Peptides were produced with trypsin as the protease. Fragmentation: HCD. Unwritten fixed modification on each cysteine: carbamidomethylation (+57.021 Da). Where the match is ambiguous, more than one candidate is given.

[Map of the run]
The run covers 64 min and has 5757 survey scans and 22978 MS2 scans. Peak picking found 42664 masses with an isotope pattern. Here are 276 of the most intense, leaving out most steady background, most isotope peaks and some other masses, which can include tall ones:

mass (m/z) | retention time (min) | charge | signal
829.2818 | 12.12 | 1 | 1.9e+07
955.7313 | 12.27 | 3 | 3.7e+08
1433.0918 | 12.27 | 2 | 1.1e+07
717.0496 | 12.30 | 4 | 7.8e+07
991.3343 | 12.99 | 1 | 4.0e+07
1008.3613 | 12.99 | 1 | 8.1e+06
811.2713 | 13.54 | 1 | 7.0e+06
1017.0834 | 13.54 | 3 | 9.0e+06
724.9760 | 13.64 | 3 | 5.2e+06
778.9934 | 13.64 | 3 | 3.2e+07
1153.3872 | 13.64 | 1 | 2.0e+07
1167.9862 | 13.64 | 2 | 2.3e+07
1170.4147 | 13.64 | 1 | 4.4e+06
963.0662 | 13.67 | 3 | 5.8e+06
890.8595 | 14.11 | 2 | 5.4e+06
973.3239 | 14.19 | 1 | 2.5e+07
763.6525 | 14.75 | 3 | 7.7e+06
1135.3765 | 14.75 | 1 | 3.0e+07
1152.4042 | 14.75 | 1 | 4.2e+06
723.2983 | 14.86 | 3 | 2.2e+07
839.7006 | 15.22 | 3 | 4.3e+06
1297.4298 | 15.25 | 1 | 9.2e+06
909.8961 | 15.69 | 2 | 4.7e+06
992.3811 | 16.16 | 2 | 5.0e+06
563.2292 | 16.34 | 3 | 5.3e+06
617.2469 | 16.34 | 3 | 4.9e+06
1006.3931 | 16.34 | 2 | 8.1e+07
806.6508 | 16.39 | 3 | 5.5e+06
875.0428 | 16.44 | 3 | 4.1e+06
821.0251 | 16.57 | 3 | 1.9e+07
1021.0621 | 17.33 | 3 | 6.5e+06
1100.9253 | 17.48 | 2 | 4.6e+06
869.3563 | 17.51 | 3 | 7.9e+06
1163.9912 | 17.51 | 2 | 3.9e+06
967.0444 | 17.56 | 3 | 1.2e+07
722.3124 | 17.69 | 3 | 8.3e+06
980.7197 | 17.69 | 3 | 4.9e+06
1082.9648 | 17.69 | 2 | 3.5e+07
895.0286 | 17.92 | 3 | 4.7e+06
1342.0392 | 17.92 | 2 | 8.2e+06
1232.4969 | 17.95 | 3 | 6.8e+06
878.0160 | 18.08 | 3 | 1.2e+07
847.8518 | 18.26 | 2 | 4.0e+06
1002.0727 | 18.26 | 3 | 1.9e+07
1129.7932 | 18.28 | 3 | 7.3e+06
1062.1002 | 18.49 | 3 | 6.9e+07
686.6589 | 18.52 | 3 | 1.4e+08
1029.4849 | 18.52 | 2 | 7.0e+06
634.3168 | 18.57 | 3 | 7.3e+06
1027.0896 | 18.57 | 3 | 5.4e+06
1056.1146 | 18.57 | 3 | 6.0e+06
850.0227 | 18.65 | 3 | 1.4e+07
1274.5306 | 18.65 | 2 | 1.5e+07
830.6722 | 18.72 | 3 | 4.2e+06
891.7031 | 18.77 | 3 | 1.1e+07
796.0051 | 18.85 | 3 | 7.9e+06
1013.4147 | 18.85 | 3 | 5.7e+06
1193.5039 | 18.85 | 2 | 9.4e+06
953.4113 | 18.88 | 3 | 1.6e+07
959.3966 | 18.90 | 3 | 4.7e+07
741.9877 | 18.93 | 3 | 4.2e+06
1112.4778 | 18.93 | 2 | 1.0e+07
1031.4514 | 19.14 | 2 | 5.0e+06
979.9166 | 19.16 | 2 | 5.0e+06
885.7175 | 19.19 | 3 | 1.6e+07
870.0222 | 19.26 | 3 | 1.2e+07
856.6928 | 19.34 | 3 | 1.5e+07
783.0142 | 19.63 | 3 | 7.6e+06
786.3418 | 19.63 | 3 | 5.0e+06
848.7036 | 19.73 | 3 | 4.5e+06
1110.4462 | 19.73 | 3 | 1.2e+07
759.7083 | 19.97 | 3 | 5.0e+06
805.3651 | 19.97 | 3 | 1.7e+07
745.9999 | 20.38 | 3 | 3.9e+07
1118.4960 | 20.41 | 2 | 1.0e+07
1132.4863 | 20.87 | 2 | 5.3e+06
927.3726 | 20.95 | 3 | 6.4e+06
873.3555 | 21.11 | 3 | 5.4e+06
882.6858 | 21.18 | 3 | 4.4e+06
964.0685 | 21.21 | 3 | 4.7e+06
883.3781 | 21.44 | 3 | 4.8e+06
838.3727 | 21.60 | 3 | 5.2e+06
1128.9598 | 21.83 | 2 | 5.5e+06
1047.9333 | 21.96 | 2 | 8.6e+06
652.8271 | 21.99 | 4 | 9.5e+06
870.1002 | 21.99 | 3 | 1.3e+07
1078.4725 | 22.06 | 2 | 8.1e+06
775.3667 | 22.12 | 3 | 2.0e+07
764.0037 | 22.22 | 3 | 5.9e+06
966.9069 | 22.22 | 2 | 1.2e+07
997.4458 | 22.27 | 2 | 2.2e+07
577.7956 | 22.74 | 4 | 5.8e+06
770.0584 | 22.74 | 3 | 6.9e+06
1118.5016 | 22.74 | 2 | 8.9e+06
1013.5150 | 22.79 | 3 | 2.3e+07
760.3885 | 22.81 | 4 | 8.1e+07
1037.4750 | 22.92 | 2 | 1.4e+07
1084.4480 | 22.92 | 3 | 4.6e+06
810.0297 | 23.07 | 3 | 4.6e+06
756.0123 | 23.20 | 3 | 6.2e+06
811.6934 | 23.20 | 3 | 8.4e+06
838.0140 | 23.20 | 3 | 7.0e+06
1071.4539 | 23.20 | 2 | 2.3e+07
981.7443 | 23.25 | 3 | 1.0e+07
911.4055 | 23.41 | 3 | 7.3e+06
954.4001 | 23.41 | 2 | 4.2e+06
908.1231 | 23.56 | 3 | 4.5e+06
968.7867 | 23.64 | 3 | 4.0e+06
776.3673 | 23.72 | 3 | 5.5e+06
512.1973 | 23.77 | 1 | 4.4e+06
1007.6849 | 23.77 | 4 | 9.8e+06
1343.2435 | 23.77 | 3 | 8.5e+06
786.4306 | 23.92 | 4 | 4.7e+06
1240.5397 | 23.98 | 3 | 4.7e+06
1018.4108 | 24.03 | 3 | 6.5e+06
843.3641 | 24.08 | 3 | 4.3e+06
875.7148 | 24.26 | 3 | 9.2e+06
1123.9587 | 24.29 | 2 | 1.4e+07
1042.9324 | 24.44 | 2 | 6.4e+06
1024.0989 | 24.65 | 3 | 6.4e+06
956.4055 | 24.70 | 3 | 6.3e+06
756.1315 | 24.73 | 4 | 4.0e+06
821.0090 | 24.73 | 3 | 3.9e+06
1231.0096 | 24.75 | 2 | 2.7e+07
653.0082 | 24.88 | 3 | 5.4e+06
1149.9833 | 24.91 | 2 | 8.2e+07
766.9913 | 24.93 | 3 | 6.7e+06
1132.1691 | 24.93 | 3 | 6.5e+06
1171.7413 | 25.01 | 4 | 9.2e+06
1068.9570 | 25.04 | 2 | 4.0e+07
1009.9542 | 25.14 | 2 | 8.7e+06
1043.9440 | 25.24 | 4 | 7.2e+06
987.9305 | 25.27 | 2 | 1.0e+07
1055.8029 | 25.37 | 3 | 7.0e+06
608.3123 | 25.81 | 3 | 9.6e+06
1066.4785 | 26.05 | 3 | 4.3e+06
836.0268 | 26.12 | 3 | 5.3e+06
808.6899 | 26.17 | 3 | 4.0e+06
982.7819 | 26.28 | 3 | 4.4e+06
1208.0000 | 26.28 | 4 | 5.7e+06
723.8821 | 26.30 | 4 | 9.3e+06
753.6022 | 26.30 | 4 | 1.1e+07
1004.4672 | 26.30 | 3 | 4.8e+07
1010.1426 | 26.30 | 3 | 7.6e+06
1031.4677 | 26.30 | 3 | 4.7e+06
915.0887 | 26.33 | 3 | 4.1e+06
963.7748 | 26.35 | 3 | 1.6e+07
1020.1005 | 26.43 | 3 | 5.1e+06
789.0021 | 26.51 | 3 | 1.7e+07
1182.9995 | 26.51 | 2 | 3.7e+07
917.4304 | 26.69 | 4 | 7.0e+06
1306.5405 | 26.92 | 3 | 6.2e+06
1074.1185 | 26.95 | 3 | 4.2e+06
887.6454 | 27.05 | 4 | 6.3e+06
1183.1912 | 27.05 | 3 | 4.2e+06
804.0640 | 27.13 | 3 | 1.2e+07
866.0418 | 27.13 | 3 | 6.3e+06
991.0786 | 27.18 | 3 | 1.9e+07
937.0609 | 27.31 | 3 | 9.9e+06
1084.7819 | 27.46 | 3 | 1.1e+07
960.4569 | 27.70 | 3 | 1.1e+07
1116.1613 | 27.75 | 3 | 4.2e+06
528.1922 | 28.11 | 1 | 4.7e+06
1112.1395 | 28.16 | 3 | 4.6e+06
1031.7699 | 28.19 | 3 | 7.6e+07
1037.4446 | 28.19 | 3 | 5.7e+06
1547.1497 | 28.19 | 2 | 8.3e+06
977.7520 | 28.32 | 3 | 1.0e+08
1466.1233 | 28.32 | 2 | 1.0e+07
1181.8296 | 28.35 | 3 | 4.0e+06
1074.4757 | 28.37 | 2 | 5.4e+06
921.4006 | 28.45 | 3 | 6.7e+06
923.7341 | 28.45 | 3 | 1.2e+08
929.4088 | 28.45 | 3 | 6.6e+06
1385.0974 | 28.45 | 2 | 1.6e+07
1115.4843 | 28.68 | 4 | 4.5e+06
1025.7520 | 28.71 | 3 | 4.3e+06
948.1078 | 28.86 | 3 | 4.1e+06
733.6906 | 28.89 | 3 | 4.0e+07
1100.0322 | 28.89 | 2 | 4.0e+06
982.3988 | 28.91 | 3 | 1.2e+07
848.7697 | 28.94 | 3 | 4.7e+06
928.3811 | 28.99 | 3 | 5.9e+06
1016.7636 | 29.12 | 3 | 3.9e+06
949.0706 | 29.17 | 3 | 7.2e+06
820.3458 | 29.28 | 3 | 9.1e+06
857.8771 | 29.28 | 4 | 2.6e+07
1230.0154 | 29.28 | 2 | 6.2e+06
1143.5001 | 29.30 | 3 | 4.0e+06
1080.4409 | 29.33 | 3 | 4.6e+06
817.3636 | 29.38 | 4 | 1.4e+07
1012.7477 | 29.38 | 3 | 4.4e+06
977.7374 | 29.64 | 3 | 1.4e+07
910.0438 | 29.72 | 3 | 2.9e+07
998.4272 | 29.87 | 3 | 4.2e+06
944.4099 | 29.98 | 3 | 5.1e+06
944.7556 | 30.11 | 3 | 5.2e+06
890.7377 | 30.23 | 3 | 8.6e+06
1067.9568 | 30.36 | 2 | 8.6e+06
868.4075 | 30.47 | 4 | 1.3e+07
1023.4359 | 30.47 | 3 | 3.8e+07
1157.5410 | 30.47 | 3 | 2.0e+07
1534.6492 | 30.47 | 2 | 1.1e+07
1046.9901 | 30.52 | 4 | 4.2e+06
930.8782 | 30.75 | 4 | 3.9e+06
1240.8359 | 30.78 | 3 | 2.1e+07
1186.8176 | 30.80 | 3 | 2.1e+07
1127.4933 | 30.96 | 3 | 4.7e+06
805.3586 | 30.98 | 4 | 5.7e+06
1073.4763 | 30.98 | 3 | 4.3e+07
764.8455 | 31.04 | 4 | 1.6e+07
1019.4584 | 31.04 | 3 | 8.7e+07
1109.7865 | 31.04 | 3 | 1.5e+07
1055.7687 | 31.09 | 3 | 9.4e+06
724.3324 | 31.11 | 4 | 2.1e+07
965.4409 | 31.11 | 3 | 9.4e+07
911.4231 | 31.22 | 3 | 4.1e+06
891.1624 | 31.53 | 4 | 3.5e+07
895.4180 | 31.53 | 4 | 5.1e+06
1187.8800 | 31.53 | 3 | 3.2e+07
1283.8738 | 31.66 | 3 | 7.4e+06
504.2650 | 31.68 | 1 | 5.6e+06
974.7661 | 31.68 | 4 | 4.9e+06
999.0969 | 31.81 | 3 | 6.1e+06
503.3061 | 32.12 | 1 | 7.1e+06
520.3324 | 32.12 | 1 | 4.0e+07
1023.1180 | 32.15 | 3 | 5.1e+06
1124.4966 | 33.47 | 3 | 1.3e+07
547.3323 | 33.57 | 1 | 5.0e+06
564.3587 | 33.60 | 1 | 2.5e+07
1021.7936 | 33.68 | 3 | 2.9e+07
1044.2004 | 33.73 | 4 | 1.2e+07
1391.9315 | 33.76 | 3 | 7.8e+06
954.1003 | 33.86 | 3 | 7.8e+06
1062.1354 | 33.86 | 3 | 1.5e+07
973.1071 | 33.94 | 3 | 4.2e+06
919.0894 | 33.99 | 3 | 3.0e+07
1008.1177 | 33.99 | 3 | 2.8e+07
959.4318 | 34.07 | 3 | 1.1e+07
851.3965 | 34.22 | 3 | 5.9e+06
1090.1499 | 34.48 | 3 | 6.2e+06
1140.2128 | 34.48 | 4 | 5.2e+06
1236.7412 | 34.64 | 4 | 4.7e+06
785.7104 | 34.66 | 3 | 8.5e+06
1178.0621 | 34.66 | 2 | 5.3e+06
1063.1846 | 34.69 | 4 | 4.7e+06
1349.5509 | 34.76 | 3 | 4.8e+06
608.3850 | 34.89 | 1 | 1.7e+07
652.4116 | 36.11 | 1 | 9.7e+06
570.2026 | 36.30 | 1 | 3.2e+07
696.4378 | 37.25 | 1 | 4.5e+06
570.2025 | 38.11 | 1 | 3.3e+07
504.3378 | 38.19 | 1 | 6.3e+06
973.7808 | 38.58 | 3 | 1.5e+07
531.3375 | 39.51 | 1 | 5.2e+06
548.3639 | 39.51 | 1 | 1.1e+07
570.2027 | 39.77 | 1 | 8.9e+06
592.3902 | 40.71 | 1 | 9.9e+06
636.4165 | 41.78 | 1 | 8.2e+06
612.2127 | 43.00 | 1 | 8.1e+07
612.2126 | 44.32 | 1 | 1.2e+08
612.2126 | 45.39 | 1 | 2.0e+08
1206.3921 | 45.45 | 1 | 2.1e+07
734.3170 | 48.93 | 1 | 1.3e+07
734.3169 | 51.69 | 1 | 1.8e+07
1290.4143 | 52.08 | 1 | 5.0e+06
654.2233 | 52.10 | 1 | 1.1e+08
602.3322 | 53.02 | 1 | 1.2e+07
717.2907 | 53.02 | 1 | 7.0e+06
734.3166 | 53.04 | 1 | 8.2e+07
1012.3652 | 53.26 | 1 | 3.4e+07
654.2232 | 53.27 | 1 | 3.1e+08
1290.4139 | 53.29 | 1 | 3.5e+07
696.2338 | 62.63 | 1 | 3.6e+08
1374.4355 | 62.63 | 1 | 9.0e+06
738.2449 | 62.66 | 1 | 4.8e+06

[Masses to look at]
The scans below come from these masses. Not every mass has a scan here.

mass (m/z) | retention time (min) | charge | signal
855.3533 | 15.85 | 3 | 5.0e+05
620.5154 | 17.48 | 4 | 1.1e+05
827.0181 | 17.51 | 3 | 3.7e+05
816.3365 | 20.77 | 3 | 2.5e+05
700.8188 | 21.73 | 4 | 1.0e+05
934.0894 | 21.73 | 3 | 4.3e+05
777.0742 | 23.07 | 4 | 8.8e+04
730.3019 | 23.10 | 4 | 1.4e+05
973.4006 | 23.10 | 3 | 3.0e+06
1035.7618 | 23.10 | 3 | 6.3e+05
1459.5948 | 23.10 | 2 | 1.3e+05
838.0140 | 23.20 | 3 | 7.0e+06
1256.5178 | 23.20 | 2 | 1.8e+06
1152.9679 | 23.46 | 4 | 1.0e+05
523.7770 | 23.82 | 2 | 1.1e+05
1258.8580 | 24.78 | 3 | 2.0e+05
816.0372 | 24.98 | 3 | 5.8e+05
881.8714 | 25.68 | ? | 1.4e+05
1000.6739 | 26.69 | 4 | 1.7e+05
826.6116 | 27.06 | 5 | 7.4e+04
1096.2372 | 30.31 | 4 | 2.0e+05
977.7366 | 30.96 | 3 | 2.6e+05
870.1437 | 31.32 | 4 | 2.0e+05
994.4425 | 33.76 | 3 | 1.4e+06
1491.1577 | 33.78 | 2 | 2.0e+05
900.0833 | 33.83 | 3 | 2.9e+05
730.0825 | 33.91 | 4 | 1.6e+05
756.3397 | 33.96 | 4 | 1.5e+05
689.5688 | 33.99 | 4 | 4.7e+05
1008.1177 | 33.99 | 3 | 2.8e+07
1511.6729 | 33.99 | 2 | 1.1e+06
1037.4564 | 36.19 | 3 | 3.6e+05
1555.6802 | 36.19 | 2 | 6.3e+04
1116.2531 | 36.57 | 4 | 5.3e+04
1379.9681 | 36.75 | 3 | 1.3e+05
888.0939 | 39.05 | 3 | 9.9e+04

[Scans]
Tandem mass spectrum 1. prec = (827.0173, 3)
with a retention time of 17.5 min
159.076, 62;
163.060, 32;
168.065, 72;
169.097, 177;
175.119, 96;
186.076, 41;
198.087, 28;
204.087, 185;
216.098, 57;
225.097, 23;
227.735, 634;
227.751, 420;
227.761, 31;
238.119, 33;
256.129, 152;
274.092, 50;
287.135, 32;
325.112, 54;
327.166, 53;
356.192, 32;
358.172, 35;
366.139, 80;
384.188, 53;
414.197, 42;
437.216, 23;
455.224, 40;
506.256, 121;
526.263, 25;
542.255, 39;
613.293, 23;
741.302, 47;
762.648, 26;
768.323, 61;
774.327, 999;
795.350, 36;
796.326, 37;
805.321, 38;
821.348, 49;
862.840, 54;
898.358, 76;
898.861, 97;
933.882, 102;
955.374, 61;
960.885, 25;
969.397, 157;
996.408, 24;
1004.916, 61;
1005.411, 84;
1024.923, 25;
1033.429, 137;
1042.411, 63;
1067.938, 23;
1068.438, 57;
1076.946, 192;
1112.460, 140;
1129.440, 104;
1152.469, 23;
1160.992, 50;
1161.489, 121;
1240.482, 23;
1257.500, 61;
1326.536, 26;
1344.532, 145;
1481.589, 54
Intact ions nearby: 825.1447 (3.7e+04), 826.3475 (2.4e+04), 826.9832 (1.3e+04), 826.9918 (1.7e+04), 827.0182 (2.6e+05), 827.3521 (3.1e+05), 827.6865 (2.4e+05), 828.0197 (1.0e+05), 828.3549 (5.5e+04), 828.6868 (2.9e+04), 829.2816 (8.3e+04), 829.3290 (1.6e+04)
Annotation:
159.076 b2
169.097 internal AP
175.119 y1
198.087 internal SQ-H2O
216.098 internal SQ
225.097 internal HS
238.119 b3-H2O
256.129 b3
287.135 y2-NH3
327.166 b4
384.188 internal PASGA
414.197 b5
455.224 internal PASGAA
506.256 y4
542.255 b7
613.293 b8
741.302 y13++
774.327 y23+++
795.350 y7
796.326 y14-H2O++
805.321 y14++
821.348 parent-NH3+++
862.840 y15++
898.358 y16++
898.861 y16++ M+1
933.882 y17++
955.374 y8
960.885 y18-NH3++
969.397 y18++
996.408 y19-NH3++
1004.916 y19++
1005.411 y19++ M+1
1033.429 y20++
1042.411 y9
1067.938 y21-H2O++
1068.438 y21-NH3++
1076.946 y21++
1112.460 y22++
1129.440 y10
1152.469 y23-NH3++
1160.992 y23++
1161.489 y23++ M+1
1240.482 y11-NH3
1257.500 y11
1344.532 y12
1481.589 y13
Possible peptides:
#1 SAPASGAAAADQHSQSSCSSDTTER (firm)

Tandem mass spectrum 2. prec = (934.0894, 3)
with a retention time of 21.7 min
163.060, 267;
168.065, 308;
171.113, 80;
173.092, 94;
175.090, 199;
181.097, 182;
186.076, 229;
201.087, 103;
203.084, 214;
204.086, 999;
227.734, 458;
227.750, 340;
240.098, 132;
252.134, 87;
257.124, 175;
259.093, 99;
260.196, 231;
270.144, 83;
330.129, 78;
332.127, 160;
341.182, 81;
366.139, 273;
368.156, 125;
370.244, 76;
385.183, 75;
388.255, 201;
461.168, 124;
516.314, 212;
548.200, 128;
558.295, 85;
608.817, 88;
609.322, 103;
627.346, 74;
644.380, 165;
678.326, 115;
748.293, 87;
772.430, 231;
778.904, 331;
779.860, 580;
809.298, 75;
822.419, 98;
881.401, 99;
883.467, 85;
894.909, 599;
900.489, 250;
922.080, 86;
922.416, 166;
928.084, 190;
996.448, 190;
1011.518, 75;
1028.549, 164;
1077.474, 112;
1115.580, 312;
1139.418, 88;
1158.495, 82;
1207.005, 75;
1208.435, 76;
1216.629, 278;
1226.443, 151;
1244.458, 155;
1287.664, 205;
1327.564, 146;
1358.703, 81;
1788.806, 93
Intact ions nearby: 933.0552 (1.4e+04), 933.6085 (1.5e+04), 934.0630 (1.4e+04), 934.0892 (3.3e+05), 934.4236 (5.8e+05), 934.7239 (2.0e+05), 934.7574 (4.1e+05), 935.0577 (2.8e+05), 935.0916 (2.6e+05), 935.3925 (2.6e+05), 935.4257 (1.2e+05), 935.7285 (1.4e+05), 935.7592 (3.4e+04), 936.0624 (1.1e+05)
Annotation:
173.092 internal TA
175.090 a2
201.087 internal AE
203.084 b2
252.134 internal PTA-H2O
257.124 internal QQ
259.093 internal EE
260.196 y2
270.144 internal PTA
330.129 internal AEE
332.127 b3
341.182 internal PTAA
370.244 y3-H2O
385.183 internal QQQ
388.255 y3
461.168 b4
516.314 y4
548.200 b5
558.295 y9++
608.817 y10++
609.322 y10++ M+1
627.346 y5-NH3
772.430 y6
778.904 y14++
809.298 b8
822.419 y15++
883.467 y7-NH3
900.489 y7
928.084 parent-H2O+++
1011.518 y8-NH3
1028.549 y8
1115.580 y9
1139.418 b12-H2O
1216.629 y10
1226.443 b13-H2O
1244.458 b13
1287.664 y11
1358.703 y12
Possible peptides:
#1 MAEESSSSSSSSSPTAATSQQQQQQLK (firm)

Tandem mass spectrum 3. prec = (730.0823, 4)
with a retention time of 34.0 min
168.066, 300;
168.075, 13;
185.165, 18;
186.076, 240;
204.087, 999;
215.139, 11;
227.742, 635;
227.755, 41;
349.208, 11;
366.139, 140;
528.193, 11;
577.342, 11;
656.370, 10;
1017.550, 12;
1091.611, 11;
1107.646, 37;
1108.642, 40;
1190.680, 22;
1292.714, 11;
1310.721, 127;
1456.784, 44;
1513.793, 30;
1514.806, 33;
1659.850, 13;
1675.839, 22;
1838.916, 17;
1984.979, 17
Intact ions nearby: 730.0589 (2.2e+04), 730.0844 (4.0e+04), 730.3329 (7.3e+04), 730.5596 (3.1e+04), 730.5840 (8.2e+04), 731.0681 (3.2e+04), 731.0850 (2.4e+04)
Annotation: none
Possible peptides: no confident match

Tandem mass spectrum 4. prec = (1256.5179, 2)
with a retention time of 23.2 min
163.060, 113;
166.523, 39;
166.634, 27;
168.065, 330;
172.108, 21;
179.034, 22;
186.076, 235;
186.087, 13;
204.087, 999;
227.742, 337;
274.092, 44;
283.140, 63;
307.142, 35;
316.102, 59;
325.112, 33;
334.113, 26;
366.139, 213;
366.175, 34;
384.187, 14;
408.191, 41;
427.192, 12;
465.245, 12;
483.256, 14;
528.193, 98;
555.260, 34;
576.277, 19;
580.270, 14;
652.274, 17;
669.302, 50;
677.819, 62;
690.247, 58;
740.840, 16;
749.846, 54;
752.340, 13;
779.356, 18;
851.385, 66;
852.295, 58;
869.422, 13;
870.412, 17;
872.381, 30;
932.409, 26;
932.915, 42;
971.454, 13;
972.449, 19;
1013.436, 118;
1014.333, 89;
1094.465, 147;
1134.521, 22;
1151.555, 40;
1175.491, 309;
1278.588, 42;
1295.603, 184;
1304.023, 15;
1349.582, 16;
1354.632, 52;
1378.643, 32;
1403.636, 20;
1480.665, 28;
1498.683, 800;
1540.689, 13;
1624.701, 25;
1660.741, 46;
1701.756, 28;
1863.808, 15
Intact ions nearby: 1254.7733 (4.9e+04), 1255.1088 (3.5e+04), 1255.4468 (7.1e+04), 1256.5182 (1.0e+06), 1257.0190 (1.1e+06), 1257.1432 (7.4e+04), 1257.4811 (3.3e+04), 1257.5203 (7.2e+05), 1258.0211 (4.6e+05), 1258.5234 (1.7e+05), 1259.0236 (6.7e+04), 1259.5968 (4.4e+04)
Annotation:
168.065 HexNAc-2H2O
186.076 HexNAc-H2O
186.087 internal GQ
204.087 HexNAc
283.140 internal PGQ
307.142 y2
366.139 HexHexNAc
384.187 internal PGQT
408.191 y3
427.192 b5
483.256 internal PGQTV
528.193 Hex2HexNAc
555.260 y4
576.277 y10++
652.274 y5-NH3
669.302 y5
749.846 Y1++
851.385 Y2++
869.422 y7
870.412 b9-H2O
932.409 Y3++
932.915 Y3++ M+1
971.454 b10-H2O
972.449 b10-NH3
1013.436 Y4++
1094.465 Y5++
1134.521 y10-NH3
1151.555 y10
1295.603 Y0
1498.683 Y1
1701.756 Y2
1863.808 Y3
Possible peptides:
#1 GSPGQTVNFTCK carrying about 1216 Da of N-glycan of unsettled composition (good)

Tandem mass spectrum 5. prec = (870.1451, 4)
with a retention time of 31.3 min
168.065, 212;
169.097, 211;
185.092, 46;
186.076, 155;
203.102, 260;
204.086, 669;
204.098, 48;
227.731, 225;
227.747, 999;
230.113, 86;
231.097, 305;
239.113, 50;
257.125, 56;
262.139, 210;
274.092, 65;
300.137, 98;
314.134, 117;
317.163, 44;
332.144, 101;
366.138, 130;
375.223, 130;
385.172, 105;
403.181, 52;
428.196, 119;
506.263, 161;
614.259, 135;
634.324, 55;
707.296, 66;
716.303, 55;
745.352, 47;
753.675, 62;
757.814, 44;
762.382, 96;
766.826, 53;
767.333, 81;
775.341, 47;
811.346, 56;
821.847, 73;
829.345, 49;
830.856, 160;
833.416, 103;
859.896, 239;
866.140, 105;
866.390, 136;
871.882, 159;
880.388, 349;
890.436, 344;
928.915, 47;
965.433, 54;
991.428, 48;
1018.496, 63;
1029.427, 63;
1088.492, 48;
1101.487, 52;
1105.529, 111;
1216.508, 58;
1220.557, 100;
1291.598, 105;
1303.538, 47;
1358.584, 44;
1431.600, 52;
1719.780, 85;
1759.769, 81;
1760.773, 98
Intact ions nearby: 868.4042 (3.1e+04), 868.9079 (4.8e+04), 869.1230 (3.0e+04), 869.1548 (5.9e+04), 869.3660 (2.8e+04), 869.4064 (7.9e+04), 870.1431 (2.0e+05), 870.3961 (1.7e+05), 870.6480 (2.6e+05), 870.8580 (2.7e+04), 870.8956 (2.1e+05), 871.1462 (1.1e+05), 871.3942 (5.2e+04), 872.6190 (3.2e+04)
Annotation:
169.097 internal AP
203.102 a2
230.113 internal QT
231.097 b2
239.113 internal TH
257.125 internal QQ
262.139 y2
300.137 internal PAM
314.134 b3-H2O
332.144 b3
375.223 y3
385.172 b4-H2O
403.181 b4
428.196 internal PAMQ
506.263 y4
614.259 internal PAMQAD
634.324 y5
707.296 b13-H2O++
716.303 b13++
745.352 y6-NH3
757.814 b14-H2O++
762.382 y6
766.826 b14++
767.333 y14-NH3++
821.847 b15-H2O++
830.856 b15++
833.416 y7
859.896 y16++
871.882 b16-NH3++
880.388 b16++
890.436 y8
928.915 b17++
1018.496 y9
1088.492 y10-NH3
1101.487 b10
1105.529 y10
1216.508 b11
1220.557 y11
1291.598 y12
1303.538 b12
1358.584 b26++
1431.600 b13
1759.769 b16
1760.773 b16 M+1
Possible peptides:
#1 TETAPETHAYDSQTQVPAMQADSQGAQQMLDK (firm)

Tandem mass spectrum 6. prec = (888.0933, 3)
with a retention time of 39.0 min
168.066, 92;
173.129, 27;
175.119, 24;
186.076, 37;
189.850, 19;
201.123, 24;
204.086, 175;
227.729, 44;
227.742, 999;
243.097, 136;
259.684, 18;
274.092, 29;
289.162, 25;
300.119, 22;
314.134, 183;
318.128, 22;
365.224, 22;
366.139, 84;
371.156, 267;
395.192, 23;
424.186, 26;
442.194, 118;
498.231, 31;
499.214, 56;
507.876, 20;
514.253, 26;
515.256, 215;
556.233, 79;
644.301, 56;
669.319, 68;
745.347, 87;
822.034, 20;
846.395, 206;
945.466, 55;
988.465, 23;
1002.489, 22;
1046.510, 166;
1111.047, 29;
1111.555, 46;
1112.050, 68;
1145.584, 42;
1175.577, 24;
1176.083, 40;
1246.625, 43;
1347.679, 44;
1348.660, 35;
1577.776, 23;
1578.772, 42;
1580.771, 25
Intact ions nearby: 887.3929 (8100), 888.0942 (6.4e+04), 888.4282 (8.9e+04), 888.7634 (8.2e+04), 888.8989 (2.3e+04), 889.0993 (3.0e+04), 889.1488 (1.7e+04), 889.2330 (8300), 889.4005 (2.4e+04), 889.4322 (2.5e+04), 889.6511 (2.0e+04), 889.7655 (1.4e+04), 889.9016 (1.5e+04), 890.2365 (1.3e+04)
Annotation:
173.129 internal LS-CO
175.119 y1
201.123 internal LS
243.097 b2
289.162 y2
300.119 internal SET-H2O
314.134 b3
318.128 internal SET
371.156 b4
424.186 b5-H2O
442.194 b5
498.231 y4-NH3
499.214 b6
515.256 y4
556.233 b7
644.301 y5
669.319 b8
745.347 y6
846.395 y7
945.466 y8
1046.510 y9
1111.047 y21++
1111.555 y21++ M+1
1112.050 y21++ M+2
1145.584 y10
1246.625 y11
1347.679 y12
1577.776 y14
1578.772 y14 M+1
Possible peptides:
#1 [Acetyl]-AEAGAGGLSETVTETTVTVTTEPENR (firm)

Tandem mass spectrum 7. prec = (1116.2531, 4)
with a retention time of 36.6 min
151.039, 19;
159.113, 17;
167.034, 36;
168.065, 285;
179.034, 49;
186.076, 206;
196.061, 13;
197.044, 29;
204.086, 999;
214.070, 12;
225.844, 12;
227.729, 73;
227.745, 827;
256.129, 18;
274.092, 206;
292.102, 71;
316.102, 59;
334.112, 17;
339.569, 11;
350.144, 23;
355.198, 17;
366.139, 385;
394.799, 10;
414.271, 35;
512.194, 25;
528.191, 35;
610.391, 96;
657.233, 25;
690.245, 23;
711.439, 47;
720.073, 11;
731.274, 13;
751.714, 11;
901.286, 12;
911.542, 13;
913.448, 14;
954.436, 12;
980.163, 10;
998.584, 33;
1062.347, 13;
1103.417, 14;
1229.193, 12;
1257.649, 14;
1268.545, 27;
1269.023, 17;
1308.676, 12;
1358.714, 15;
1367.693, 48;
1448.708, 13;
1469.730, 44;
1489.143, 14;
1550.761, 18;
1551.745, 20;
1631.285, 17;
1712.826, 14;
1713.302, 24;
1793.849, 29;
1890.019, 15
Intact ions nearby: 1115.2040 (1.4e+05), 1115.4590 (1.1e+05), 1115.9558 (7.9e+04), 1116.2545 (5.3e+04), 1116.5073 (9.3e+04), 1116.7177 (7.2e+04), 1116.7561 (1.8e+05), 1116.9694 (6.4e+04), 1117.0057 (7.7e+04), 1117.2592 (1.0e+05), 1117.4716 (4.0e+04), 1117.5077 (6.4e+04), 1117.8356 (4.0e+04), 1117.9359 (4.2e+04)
Annotation:
159.113 a2
168.065 HexNAc-2H2O
186.076 HexNAc-H2O
204.086 HexNAc
256.129 b3-H2O
355.198 b4-H2O
366.139 HexHexNAc
414.271 y4
512.194 HexHexNAcFuc
528.191 Hex2HexNAc
610.391 y6
711.439 y7
911.542 y9
998.584 y10
1358.714 y13
1367.693 Y1++
1631.285 Y4++
Possible peptides:
#1 SVSVAAGDSATLNCTVSSLTPVGPIK carrying about 1931 Da of N-glycan of unsettled composition (good)

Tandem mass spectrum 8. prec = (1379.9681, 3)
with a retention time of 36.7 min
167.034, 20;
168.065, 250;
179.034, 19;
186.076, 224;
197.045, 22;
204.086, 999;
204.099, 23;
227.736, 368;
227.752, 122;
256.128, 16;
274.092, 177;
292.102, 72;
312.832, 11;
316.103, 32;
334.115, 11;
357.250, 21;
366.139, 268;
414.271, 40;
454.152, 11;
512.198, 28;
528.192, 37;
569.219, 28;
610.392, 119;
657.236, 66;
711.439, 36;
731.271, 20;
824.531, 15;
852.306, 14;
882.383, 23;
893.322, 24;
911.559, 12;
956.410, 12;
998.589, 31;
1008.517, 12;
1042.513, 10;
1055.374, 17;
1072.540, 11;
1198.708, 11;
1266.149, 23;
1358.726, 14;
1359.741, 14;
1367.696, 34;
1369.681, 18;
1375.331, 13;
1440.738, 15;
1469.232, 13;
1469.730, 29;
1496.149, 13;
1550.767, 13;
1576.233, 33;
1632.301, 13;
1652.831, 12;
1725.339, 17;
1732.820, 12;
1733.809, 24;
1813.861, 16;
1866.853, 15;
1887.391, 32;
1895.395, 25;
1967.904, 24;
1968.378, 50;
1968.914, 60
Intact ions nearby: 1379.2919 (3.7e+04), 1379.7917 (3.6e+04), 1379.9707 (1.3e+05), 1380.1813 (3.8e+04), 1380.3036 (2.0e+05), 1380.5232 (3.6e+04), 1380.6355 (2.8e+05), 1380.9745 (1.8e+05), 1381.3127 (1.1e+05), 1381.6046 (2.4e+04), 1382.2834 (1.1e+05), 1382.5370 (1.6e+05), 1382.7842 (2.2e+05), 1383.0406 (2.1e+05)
Annotation:
168.065 HexNAc-2H2O
186.076 HexNAc-H2O
204.086 HexNAc
256.128 b3-H2O
357.250 y3
366.139 HexHexNAc
414.271 y4
512.198 HexHexNAcFuc
528.192 Hex2HexNAc
610.392 y6
711.439 y7
824.531 y8
911.559 y9
998.589 y10
1198.708 y12
1266.149 Y0++
1358.726 y13
1367.696 Y1++
1440.738 Y1+Fuc++
1469.232 Y2++
1469.730 Y2++ M+1
Possible peptides:
#1 SVSVAAGDSATLNCTVSSLTPVGPIK carrying about 1607 Da of N-glycan of unsettled composition (good)

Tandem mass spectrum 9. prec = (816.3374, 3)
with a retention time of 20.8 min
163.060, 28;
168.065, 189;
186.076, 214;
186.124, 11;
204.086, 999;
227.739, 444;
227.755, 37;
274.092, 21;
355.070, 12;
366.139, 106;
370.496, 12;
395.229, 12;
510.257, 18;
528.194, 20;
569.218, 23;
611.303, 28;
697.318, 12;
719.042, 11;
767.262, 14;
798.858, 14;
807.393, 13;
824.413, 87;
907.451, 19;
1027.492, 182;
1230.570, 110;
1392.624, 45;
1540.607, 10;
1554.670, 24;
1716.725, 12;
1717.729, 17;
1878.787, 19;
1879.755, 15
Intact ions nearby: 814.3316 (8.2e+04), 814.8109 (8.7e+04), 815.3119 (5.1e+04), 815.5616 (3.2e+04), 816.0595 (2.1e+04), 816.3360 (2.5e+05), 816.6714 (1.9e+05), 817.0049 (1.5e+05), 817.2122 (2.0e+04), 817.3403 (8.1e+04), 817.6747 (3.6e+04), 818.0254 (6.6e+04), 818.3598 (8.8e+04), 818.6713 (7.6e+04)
Annotation:
168.065 HexNAc-2H2O
186.076 HexNAc-H2O
186.124 a2
204.086 HexNAc
366.139 HexHexNAc
395.229 y3
510.257 y4
528.194 Hex2HexNAc
611.303 y5
824.413 Y0
1027.492 Y1
1230.570 Y2
1392.624 Y3
1554.670 Y4
1716.725 Y5
1717.729 Y5 M+1
Possible peptides:
#1 N[Glycan:HexNAc4Hex5]VTDTFK (good)

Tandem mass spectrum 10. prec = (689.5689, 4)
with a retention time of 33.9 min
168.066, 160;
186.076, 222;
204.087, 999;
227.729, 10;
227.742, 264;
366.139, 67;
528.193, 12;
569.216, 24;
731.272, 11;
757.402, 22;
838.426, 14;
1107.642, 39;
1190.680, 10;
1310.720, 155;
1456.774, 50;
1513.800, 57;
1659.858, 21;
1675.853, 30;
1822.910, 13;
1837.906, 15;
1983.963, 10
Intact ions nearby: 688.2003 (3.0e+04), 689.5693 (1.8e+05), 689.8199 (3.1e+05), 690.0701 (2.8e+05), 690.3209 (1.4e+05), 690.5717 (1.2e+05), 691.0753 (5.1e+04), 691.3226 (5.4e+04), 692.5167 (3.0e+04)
Annotation: none
Possible peptides: no confident match

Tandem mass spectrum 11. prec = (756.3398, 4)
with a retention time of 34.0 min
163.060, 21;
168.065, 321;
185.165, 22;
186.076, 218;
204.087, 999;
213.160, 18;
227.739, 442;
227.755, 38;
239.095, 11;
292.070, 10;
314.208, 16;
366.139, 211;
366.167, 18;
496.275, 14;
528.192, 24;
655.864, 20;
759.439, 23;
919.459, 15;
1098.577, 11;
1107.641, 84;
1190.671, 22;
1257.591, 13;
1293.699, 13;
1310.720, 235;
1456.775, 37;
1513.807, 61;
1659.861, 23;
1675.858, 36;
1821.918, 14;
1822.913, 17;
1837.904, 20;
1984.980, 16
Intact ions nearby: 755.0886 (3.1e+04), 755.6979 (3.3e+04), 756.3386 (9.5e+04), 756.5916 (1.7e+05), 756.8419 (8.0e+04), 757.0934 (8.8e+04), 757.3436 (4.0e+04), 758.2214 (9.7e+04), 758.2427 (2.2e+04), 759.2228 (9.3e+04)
Annotation:
168.065 HexNAc-2H2O
185.165 a2
186.076 HexNAc-H2O
204.087 HexNAc
213.160 b2
314.208 b3
366.139 HexHexNAc
496.275 y4
528.192 Hex2HexNAc
655.864 Y1++
759.439 b7
919.459 Y4++
1107.641 Y0
1310.720 Y1
1456.775 Y1+Fuc
1513.807 Y2
1659.861 Y2+Fuc
1675.858 Y3
1837.904 Y4
Possible peptides:
#1 VLTLANFTTK plus an N-glycan near 1915 Da; its composition is open (good)

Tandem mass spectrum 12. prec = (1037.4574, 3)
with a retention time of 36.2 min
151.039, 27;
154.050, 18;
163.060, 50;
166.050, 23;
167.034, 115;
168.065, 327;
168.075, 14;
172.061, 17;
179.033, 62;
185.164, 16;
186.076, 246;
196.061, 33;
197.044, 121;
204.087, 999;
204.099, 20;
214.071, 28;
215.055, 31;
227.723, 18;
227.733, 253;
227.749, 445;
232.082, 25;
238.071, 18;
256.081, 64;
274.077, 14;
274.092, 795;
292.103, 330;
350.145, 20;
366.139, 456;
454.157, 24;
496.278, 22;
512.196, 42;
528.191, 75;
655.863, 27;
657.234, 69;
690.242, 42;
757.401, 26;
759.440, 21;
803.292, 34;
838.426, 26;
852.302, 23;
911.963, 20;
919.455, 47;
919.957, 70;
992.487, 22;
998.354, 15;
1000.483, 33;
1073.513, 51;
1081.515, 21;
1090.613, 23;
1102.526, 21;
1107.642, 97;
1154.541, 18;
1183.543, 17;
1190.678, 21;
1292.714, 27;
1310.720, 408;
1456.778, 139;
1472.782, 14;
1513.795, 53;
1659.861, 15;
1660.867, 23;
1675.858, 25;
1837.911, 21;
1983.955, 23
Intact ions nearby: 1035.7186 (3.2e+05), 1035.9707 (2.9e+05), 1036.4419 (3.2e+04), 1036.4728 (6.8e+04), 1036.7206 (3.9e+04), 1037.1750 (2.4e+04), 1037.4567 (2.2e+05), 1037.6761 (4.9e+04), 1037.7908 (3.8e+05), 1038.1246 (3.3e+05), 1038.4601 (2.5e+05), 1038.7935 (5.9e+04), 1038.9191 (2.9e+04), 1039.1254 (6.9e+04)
Annotation:
168.065 HexNAc-2H2O
185.164 a2
186.076 HexNAc-H2O
204.087 HexNAc
274.092 NeuAc-H2O
292.103 NeuAc
366.139 HexHexNAc
496.278 y4
512.196 HexHexNAcFuc
528.191 Hex2HexNAc
655.863 Y1++
657.234 HexHexNAcNeuAc
757.401 Y2++
759.440 b7
838.426 Y3++
919.455 Y4++
919.957 Y4++ M+1
1000.483 Y5++
1107.642 Y0
1310.720 Y1
1456.778 Y1+Fuc
1513.795 Y2
1659.861 Y2+Fuc
1660.867 Y2+Fuc M+1
1675.858 Y3
1837.911 Y4
Possible peptides:
#1 VLTLANFTTK plus an N-glycan near 2003 Da; its composition is open (good)

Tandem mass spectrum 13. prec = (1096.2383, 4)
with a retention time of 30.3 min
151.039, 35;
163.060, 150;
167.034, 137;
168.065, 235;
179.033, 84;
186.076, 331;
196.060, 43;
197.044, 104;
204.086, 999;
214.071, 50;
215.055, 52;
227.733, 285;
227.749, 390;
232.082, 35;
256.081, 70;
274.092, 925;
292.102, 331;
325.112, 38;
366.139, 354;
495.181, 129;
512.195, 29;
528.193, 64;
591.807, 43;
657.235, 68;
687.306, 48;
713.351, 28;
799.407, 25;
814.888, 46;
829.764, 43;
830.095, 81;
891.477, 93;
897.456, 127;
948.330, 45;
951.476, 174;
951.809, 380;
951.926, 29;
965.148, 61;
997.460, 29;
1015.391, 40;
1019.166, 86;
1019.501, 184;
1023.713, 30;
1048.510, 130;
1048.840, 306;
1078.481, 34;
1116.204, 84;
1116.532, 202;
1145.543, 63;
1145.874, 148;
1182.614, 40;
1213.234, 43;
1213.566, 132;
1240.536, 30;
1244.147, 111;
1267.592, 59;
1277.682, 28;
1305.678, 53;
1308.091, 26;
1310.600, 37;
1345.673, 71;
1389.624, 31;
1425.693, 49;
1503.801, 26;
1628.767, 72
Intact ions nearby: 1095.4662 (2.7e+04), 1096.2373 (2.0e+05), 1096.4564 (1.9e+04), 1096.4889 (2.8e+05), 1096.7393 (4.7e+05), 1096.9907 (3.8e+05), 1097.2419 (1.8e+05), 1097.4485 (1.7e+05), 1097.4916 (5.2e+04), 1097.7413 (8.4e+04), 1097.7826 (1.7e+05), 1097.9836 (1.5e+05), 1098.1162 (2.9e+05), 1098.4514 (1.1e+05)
Annotation: none
Possible peptides: no reliable match

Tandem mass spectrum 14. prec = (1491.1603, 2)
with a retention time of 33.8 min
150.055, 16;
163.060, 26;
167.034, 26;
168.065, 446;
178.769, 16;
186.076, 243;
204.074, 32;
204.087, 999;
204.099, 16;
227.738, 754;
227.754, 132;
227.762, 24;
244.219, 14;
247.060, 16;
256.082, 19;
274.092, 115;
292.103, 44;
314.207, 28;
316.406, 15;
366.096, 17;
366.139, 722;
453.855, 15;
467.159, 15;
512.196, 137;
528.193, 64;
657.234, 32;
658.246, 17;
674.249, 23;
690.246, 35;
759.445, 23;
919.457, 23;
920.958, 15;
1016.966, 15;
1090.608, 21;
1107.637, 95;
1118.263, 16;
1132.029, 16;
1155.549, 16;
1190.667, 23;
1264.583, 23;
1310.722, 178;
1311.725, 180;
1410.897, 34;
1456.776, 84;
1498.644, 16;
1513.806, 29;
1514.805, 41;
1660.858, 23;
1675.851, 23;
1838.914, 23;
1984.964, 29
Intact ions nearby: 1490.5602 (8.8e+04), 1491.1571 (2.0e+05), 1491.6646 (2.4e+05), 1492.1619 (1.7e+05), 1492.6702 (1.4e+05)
Annotation:
168.065 HexNAc-2H2O
186.076 HexNAc-H2O
204.087 HexNAc
314.207 b3
366.139 HexHexNAc
512.196 HexHexNAcFuc
528.193 Hex2HexNAc
759.445 b7
919.457 Y4++
1107.637 Y0
1310.722 Y1
1311.725 Y1 M+1
1456.776 Y1+Fuc
1513.806 Y2
1514.805 Y2 M+1
1675.851 Y3
Possible peptides:
#1 VLTLANFTTK plus an N-glycan near 1874 Da; its composition is open (good)

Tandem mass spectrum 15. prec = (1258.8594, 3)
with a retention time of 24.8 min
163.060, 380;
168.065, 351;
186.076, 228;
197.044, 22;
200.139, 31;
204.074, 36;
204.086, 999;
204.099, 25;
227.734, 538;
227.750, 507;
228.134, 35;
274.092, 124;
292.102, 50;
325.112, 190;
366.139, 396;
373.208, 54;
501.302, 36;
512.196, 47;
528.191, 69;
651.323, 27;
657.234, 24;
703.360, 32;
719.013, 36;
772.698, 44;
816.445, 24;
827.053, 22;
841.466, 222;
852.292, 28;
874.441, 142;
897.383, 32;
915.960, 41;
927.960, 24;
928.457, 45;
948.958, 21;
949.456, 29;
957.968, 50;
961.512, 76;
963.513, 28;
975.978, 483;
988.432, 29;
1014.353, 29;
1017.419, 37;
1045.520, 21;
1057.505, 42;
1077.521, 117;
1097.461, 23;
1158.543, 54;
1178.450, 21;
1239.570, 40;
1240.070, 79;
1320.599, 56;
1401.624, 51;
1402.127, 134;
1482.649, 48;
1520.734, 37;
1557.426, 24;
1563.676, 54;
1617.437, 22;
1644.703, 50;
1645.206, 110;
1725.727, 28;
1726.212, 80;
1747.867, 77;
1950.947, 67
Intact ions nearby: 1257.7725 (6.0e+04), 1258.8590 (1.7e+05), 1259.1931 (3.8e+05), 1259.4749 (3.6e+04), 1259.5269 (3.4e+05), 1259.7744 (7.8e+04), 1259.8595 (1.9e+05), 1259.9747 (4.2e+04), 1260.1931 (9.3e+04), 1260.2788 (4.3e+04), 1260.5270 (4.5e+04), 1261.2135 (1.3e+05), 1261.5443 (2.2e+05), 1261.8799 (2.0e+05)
Annotation:
168.065 HexNAc-2H2O
186.076 HexNAc-H2O
200.139 a2
204.086 HexNAc
228.134 b2
366.139 HexHexNAc
373.208 y3
501.302 y4
528.191 Hex2HexNAc
703.360 b7
772.698 Y3+++
816.445 y7
874.441 Y0++
975.978 Y1++
1045.520 b10
1077.521 Y2++
1158.543 Y3++
1239.570 Y4++
1240.070 Y4++ M+1
1320.599 Y5++
1520.734 y14
1747.867 Y0
1950.947 Y1
Possible peptides:
#1 NLTSSSLNDISDKPEK, glycosylated (about 2027 Da of glycan, composition uncertain) (good)

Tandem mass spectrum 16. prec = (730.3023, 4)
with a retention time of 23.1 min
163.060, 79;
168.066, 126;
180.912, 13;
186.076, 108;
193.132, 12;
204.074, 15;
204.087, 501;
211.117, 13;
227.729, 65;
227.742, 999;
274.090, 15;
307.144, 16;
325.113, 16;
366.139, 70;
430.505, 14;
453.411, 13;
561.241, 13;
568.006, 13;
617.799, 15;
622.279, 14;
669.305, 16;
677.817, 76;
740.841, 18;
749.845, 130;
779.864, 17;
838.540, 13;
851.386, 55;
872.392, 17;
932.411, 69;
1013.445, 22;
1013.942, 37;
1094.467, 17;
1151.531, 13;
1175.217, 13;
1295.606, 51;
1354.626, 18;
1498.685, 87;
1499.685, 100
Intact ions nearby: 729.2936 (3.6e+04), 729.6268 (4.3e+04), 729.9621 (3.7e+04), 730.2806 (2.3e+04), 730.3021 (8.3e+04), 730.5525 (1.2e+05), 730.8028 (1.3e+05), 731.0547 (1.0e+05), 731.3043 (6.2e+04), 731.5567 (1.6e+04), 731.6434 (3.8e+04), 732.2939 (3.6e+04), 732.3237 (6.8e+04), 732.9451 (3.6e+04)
Annotation:
168.066 HexNAc-2H2O
186.076 HexNAc-H2O
204.087 HexNAc
307.144 y2
366.139 HexHexNAc
669.305 y5
749.845 Y1++
851.386 Y2++
932.411 Y3++
1013.445 Y4++
1013.942 Y4++ M+1
1094.467 Y5++
1151.531 y10
1295.606 Y0
1498.685 Y1
1499.685 Y1 M+1
Possible peptides:
#1 GSPGQTVN[Glycan:HexNAc4Hex5]FTCK (good)

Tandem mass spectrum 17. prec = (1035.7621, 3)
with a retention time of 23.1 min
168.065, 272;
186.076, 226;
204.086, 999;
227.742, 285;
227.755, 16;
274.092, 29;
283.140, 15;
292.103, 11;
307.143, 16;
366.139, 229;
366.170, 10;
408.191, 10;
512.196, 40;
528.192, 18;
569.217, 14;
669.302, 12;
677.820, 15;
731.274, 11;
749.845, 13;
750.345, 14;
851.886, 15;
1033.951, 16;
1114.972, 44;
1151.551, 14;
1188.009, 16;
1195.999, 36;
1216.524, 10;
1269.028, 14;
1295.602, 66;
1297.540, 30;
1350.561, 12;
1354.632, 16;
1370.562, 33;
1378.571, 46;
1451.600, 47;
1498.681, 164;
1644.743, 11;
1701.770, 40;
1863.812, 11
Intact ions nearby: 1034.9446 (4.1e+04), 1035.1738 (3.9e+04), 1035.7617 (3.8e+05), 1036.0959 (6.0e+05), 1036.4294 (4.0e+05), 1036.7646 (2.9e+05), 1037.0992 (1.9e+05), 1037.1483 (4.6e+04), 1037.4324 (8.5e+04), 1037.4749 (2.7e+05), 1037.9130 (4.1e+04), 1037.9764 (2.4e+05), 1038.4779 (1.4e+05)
Annotation:
168.065 HexNAc-2H2O
186.076 HexNAc-H2O
204.086 HexNAc
283.140 internal PGQ
307.143 y2
366.139 HexHexNAc
408.191 y3
512.196 HexHexNAcFuc
528.192 Hex2HexNAc
669.302 y5
749.845 Y1++
750.345 Y1++ M+1
1151.551 y10
1295.602 Y0
1498.681 Y1
1644.743 Y1+Fuc
1701.770 Y2
1863.812 Y3
Possible peptides:
#1 GSPGQTVNFTCK with an N-glycan of about 1810 Da, composition not settled (good)

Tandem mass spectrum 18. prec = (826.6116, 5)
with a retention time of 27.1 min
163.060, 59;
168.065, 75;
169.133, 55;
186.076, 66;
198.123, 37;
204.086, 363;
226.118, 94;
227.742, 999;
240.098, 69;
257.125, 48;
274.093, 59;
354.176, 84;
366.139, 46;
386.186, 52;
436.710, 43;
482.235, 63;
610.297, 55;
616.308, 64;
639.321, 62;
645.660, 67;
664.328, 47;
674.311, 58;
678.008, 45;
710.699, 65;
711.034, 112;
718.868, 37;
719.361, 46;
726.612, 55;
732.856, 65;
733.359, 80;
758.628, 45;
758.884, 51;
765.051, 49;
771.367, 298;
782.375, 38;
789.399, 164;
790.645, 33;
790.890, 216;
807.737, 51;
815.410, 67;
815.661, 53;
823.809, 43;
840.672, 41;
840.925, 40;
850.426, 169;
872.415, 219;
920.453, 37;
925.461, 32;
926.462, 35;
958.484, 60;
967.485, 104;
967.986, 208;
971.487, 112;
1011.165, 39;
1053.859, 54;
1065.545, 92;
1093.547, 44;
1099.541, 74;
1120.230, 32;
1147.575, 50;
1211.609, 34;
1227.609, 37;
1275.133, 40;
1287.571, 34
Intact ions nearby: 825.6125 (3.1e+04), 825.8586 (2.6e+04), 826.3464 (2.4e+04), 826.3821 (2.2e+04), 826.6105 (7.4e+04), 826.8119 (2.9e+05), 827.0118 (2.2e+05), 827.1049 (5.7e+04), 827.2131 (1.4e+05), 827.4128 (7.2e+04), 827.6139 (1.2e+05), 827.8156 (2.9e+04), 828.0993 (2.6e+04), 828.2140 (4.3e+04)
Annotation:
354.176 internal QQP
386.186 y7++
436.710 y8++
482.235 internal QQQP
610.297 internal PQQQQ
616.308 internal PVYQQ
664.328 b11++
674.311 y6
710.699 b19+++
711.034 b19+++ M+1
732.856 b12++
733.359 y13-H2O++
765.051 b20+++
771.367 y7
782.375 y14-NH3++
789.399 b13++
790.890 y14++
807.737 b21+++
850.426 b22+++
872.415 y8
925.461 b24+++
958.484 b17-H2O++
967.485 b17++
967.986 b17++ M+1
971.487 y9
1065.545 b19++
1093.547 b9
1099.541 y10
1120.230 b29+++
1227.609 y11
1275.133 b22++
Possible peptides:
#1 RPTEQQQPQPHHIPTSAPVYQQPQQQQVTPSYGGYK (good)

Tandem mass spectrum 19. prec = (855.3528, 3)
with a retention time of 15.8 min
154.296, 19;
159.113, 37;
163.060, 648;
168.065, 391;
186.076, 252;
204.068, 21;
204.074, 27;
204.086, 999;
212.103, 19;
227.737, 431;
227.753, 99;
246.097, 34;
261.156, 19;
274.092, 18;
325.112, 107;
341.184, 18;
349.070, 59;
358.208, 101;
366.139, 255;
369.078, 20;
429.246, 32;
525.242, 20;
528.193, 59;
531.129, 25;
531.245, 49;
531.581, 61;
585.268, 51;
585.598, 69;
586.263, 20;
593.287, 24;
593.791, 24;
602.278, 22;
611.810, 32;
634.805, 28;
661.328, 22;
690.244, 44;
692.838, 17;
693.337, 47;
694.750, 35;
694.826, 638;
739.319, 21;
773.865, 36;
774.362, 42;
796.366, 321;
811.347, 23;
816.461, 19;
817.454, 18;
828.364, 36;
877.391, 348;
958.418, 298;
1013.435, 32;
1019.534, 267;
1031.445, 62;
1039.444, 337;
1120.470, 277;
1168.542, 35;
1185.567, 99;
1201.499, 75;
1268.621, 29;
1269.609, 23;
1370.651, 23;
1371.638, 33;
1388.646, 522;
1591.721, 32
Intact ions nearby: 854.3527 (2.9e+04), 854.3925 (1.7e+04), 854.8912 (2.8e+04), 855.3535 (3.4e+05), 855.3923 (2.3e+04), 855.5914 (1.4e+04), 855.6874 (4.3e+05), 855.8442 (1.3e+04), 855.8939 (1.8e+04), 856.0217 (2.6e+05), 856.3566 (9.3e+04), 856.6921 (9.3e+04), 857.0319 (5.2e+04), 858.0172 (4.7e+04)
Annotation:
159.113 a2
168.065 HexNAc-2H2O
186.076 HexNAc-H2O
204.086 HexNAc
212.103 internal PN
261.156 y2
341.184 y3-NH3
358.208 y3
366.139 HexHexNAc
429.246 y4
525.242 b5
528.193 Hex2HexNAc
531.245 Y2+++
531.581 Y2+++ M+1
585.268 Y3+++
585.598 Y3+++ M+1
593.287 Y0++
593.791 Y0++ M+1
661.328 y6
694.826 Y1++
739.319 b7-H2O
796.366 Y2++
811.347 b8-NH3
828.364 b8
877.391 Y3++
958.418 Y4++
1039.444 b10
1185.567 Y0
1388.646 Y1
1591.721 Y2
Possible peptides:
#1 SVSHN[Glycan:HexNAc2Hex6]MTAPNK (good)

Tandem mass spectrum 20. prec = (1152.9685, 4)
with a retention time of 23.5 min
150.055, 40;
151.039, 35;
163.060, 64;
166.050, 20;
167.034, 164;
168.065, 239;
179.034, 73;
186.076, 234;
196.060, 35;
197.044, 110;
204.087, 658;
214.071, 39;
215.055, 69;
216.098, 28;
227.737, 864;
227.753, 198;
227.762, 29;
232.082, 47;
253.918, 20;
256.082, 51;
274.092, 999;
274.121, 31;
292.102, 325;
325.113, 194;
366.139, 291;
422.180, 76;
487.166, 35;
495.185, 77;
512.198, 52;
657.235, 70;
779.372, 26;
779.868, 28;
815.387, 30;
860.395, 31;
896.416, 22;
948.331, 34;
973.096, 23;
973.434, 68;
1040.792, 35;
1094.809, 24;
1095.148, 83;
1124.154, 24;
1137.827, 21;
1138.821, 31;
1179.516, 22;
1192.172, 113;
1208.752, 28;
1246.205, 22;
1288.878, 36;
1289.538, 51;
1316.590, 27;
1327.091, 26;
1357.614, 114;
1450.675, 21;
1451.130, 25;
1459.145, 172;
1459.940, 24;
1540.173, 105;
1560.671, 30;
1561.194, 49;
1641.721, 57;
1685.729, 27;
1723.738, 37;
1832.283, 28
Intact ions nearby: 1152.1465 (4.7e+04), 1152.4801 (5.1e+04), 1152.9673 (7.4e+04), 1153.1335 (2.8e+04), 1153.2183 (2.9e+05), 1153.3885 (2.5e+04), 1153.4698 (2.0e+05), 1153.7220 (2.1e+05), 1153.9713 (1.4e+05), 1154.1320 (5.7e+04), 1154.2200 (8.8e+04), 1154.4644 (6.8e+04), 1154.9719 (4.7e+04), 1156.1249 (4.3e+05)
Annotation: none
Possible peptides: unknown

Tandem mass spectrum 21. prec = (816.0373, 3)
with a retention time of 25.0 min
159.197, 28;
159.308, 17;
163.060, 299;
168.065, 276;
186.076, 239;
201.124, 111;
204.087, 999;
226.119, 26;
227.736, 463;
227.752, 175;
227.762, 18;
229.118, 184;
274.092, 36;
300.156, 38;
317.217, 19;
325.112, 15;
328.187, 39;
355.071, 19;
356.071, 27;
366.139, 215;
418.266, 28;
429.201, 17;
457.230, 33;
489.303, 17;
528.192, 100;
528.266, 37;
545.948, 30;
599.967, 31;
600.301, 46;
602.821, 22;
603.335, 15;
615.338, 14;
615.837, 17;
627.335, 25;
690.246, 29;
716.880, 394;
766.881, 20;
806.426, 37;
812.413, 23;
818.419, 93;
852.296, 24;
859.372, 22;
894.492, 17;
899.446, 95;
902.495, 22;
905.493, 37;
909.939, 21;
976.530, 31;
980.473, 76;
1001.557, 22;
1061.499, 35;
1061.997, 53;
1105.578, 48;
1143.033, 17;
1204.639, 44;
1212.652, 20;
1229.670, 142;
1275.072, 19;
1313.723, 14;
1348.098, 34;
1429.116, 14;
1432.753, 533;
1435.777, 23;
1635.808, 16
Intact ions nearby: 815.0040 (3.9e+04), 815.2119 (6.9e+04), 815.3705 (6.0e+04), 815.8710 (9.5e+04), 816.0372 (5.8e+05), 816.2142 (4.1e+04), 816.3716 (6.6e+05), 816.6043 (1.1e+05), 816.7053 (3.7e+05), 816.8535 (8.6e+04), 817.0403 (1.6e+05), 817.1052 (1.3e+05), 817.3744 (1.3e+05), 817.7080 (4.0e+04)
Annotation:
168.065 HexNAc-2H2O
186.076 HexNAc-H2O
201.124 a2
204.087 HexNAc
229.118 b2
300.156 internal VEA
317.217 y3
328.187 b3
366.139 HexHexNAc
418.266 y4
429.201 internal EVEA
457.230 b4
489.303 y5
528.192 Hex2HexNAc
528.266 b5
545.948 Y2+++
599.967 Y3+++
600.301 Y3+++ M+1
615.338 Y0++
615.837 Y0++ M+1
627.335 b6
716.880 Y1++
812.413 b8
818.419 Y2++
899.446 Y3++
902.495 y9
980.473 Y4++
1001.557 y10
1061.499 Y5++
1061.997 Y5++ M+1
1229.670 Y0
1432.753 Y1
Possible peptides:
#1 VEVEAVN[Glycan:HexNAc2Hex5]ATAVK (good)

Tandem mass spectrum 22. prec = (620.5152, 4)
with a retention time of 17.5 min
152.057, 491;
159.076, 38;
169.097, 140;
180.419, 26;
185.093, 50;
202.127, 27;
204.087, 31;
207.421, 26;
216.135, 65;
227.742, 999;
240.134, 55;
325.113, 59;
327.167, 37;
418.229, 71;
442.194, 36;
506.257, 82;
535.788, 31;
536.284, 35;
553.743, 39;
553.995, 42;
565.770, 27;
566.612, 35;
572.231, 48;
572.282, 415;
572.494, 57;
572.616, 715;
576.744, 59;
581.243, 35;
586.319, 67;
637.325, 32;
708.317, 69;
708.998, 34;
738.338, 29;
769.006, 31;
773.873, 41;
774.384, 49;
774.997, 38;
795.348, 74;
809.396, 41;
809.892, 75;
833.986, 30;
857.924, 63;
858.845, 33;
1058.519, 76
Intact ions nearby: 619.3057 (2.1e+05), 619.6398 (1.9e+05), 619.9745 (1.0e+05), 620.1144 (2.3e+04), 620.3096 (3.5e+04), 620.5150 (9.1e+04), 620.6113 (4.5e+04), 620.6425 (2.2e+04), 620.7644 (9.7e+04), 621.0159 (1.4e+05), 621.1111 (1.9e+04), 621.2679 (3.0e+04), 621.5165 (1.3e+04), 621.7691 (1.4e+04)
Same neutral mass as scan 1, in a different charge state and at about the same time. Shared peaks include scan 1's b2, b4, y4 and y7.
Annotation:
159.076 b2
327.167 b4
506.257 y4
708.317 y6
795.348 y7
Possible peptides:
#1 SAPASGAAAADQHSQSSCSSDTTER (tentative)

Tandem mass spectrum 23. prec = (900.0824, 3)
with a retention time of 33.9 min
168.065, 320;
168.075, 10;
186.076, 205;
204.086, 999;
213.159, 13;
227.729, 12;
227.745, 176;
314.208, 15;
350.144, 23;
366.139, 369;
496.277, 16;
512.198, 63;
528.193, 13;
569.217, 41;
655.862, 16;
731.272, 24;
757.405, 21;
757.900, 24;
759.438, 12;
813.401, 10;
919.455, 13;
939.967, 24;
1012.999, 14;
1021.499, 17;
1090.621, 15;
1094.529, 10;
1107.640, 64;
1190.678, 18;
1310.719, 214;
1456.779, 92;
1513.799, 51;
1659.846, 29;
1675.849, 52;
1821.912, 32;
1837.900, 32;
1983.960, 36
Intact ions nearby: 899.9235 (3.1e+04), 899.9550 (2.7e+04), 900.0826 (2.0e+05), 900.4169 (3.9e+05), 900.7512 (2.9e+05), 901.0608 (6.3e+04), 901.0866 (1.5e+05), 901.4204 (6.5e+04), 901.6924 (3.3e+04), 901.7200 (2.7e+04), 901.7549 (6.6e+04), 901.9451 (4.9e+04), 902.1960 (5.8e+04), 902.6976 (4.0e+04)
Annotation:
168.065 HexNAc-2H2O
186.076 HexNAc-H2O
204.086 HexNAc
213.159 b2
314.208 b3
366.139 HexHexNAc
496.277 y4
512.198 HexHexNAcFuc
528.193 Hex2HexNAc
655.862 Y1++
757.405 Y2++
757.900 Y2++ M+1
759.438 b7
919.455 Y4++
1107.640 Y0
1310.719 Y1
1456.779 Y1+Fuc
1513.799 Y2
1659.846 Y2+Fuc
1675.849 Y3
1837.900 Y4
Possible peptides:
#1 VLTLANFTTK, glycosylated (about 1591 Da of glycan, composition uncertain) (good)

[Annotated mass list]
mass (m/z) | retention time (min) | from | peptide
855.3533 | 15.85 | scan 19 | SVSHN[Glycan:HexNAc2Hex6]MTAPNK
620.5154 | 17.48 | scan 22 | SAPASGAAAADQHSQSSCSSDTTER (uncertain)
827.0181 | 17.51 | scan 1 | SAPASGAAAADQHSQSSCSSDTTER
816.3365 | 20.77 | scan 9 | N[Glycan:HexNAc4Hex5]VTDTFK
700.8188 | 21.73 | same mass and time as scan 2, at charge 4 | MAEESSSSSSSSSPTAATSQQQQQQLK
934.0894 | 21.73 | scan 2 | MAEESSSSSSSSSPTAATSQQQQQQLK
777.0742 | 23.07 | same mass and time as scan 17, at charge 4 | GSPGQTVNFTCK with an N-glycan of about 1810 Da, composition not settled
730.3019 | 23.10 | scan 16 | GSPGQTVN[Glycan:HexNAc4Hex5]FTCK
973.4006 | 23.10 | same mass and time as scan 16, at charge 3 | GSPGQTVN[Glycan:HexNAc4Hex5]FTCK
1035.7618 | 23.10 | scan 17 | GSPGQTVNFTCK plus an N-glycan near 1810 Da; its composition is open
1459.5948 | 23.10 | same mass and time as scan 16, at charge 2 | GSPGQTVN[Glycan:HexNAc4Hex5]FTCK
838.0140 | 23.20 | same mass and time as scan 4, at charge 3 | GSPGQTVNFTCK plus an N-glycan near 1216 Da; its composition is open
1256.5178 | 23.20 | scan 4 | GSPGQTVNFTCK with an N-glycan of about 1216 Da, composition not settled
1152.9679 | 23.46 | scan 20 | unknown
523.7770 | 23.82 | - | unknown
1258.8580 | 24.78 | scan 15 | NLTSSSLNDISDKPEK plus an N-glycan near 2027 Da; its composition is open
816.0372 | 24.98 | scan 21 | VEVEAVN[Glycan:HexNAc2Hex5]ATAVK
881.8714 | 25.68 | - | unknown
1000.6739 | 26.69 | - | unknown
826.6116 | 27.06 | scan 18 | RPTEQQQPQPHHIPTSAPVYQQPQQQQVTPSYGGYK
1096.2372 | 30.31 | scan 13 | unknown
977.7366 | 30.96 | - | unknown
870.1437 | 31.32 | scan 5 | TETAPETHAYDSQTQVPAMQADSQGAQQMLDK
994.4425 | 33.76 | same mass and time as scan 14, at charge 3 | VLTLANFTTK, glycosylated (about 1874 Da of glycan, composition uncertain)
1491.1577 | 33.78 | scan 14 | VLTLANFTTK carrying about 1874 Da of N-glycan of unsettled composition
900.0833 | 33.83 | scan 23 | VLTLANFTTK carrying about 1591 Da of N-glycan of unsettled composition
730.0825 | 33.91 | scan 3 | unknown
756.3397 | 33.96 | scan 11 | VLTLANFTTK, glycosylated (about 1915 Da of glycan, composition uncertain)
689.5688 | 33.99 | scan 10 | unknown
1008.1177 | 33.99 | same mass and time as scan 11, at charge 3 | VLTLANFTTK carrying about 1915 Da of N-glycan of unsettled composition
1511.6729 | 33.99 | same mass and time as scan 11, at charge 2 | VLTLANFTTK with an N-glycan of about 1915 Da, composition not settled
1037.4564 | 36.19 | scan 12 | VLTLANFTTK carrying about 2003 Da of N-glycan of unsettled composition
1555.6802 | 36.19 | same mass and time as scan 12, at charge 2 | VLTLANFTTK carrying about 2003 Da of N-glycan of unsettled composition
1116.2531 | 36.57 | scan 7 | SVSVAAGDSATLNCTVSSLTPVGPIK plus an N-glycan near 1931 Da; its composition is open
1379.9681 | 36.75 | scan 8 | SVSVAAGDSATLNCTVSSLTPVGPIK plus an N-glycan near 1607 Da; its composition is open
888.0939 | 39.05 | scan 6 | [Acetyl]-AEAGAGGLSETVTETTVTVTTEPENR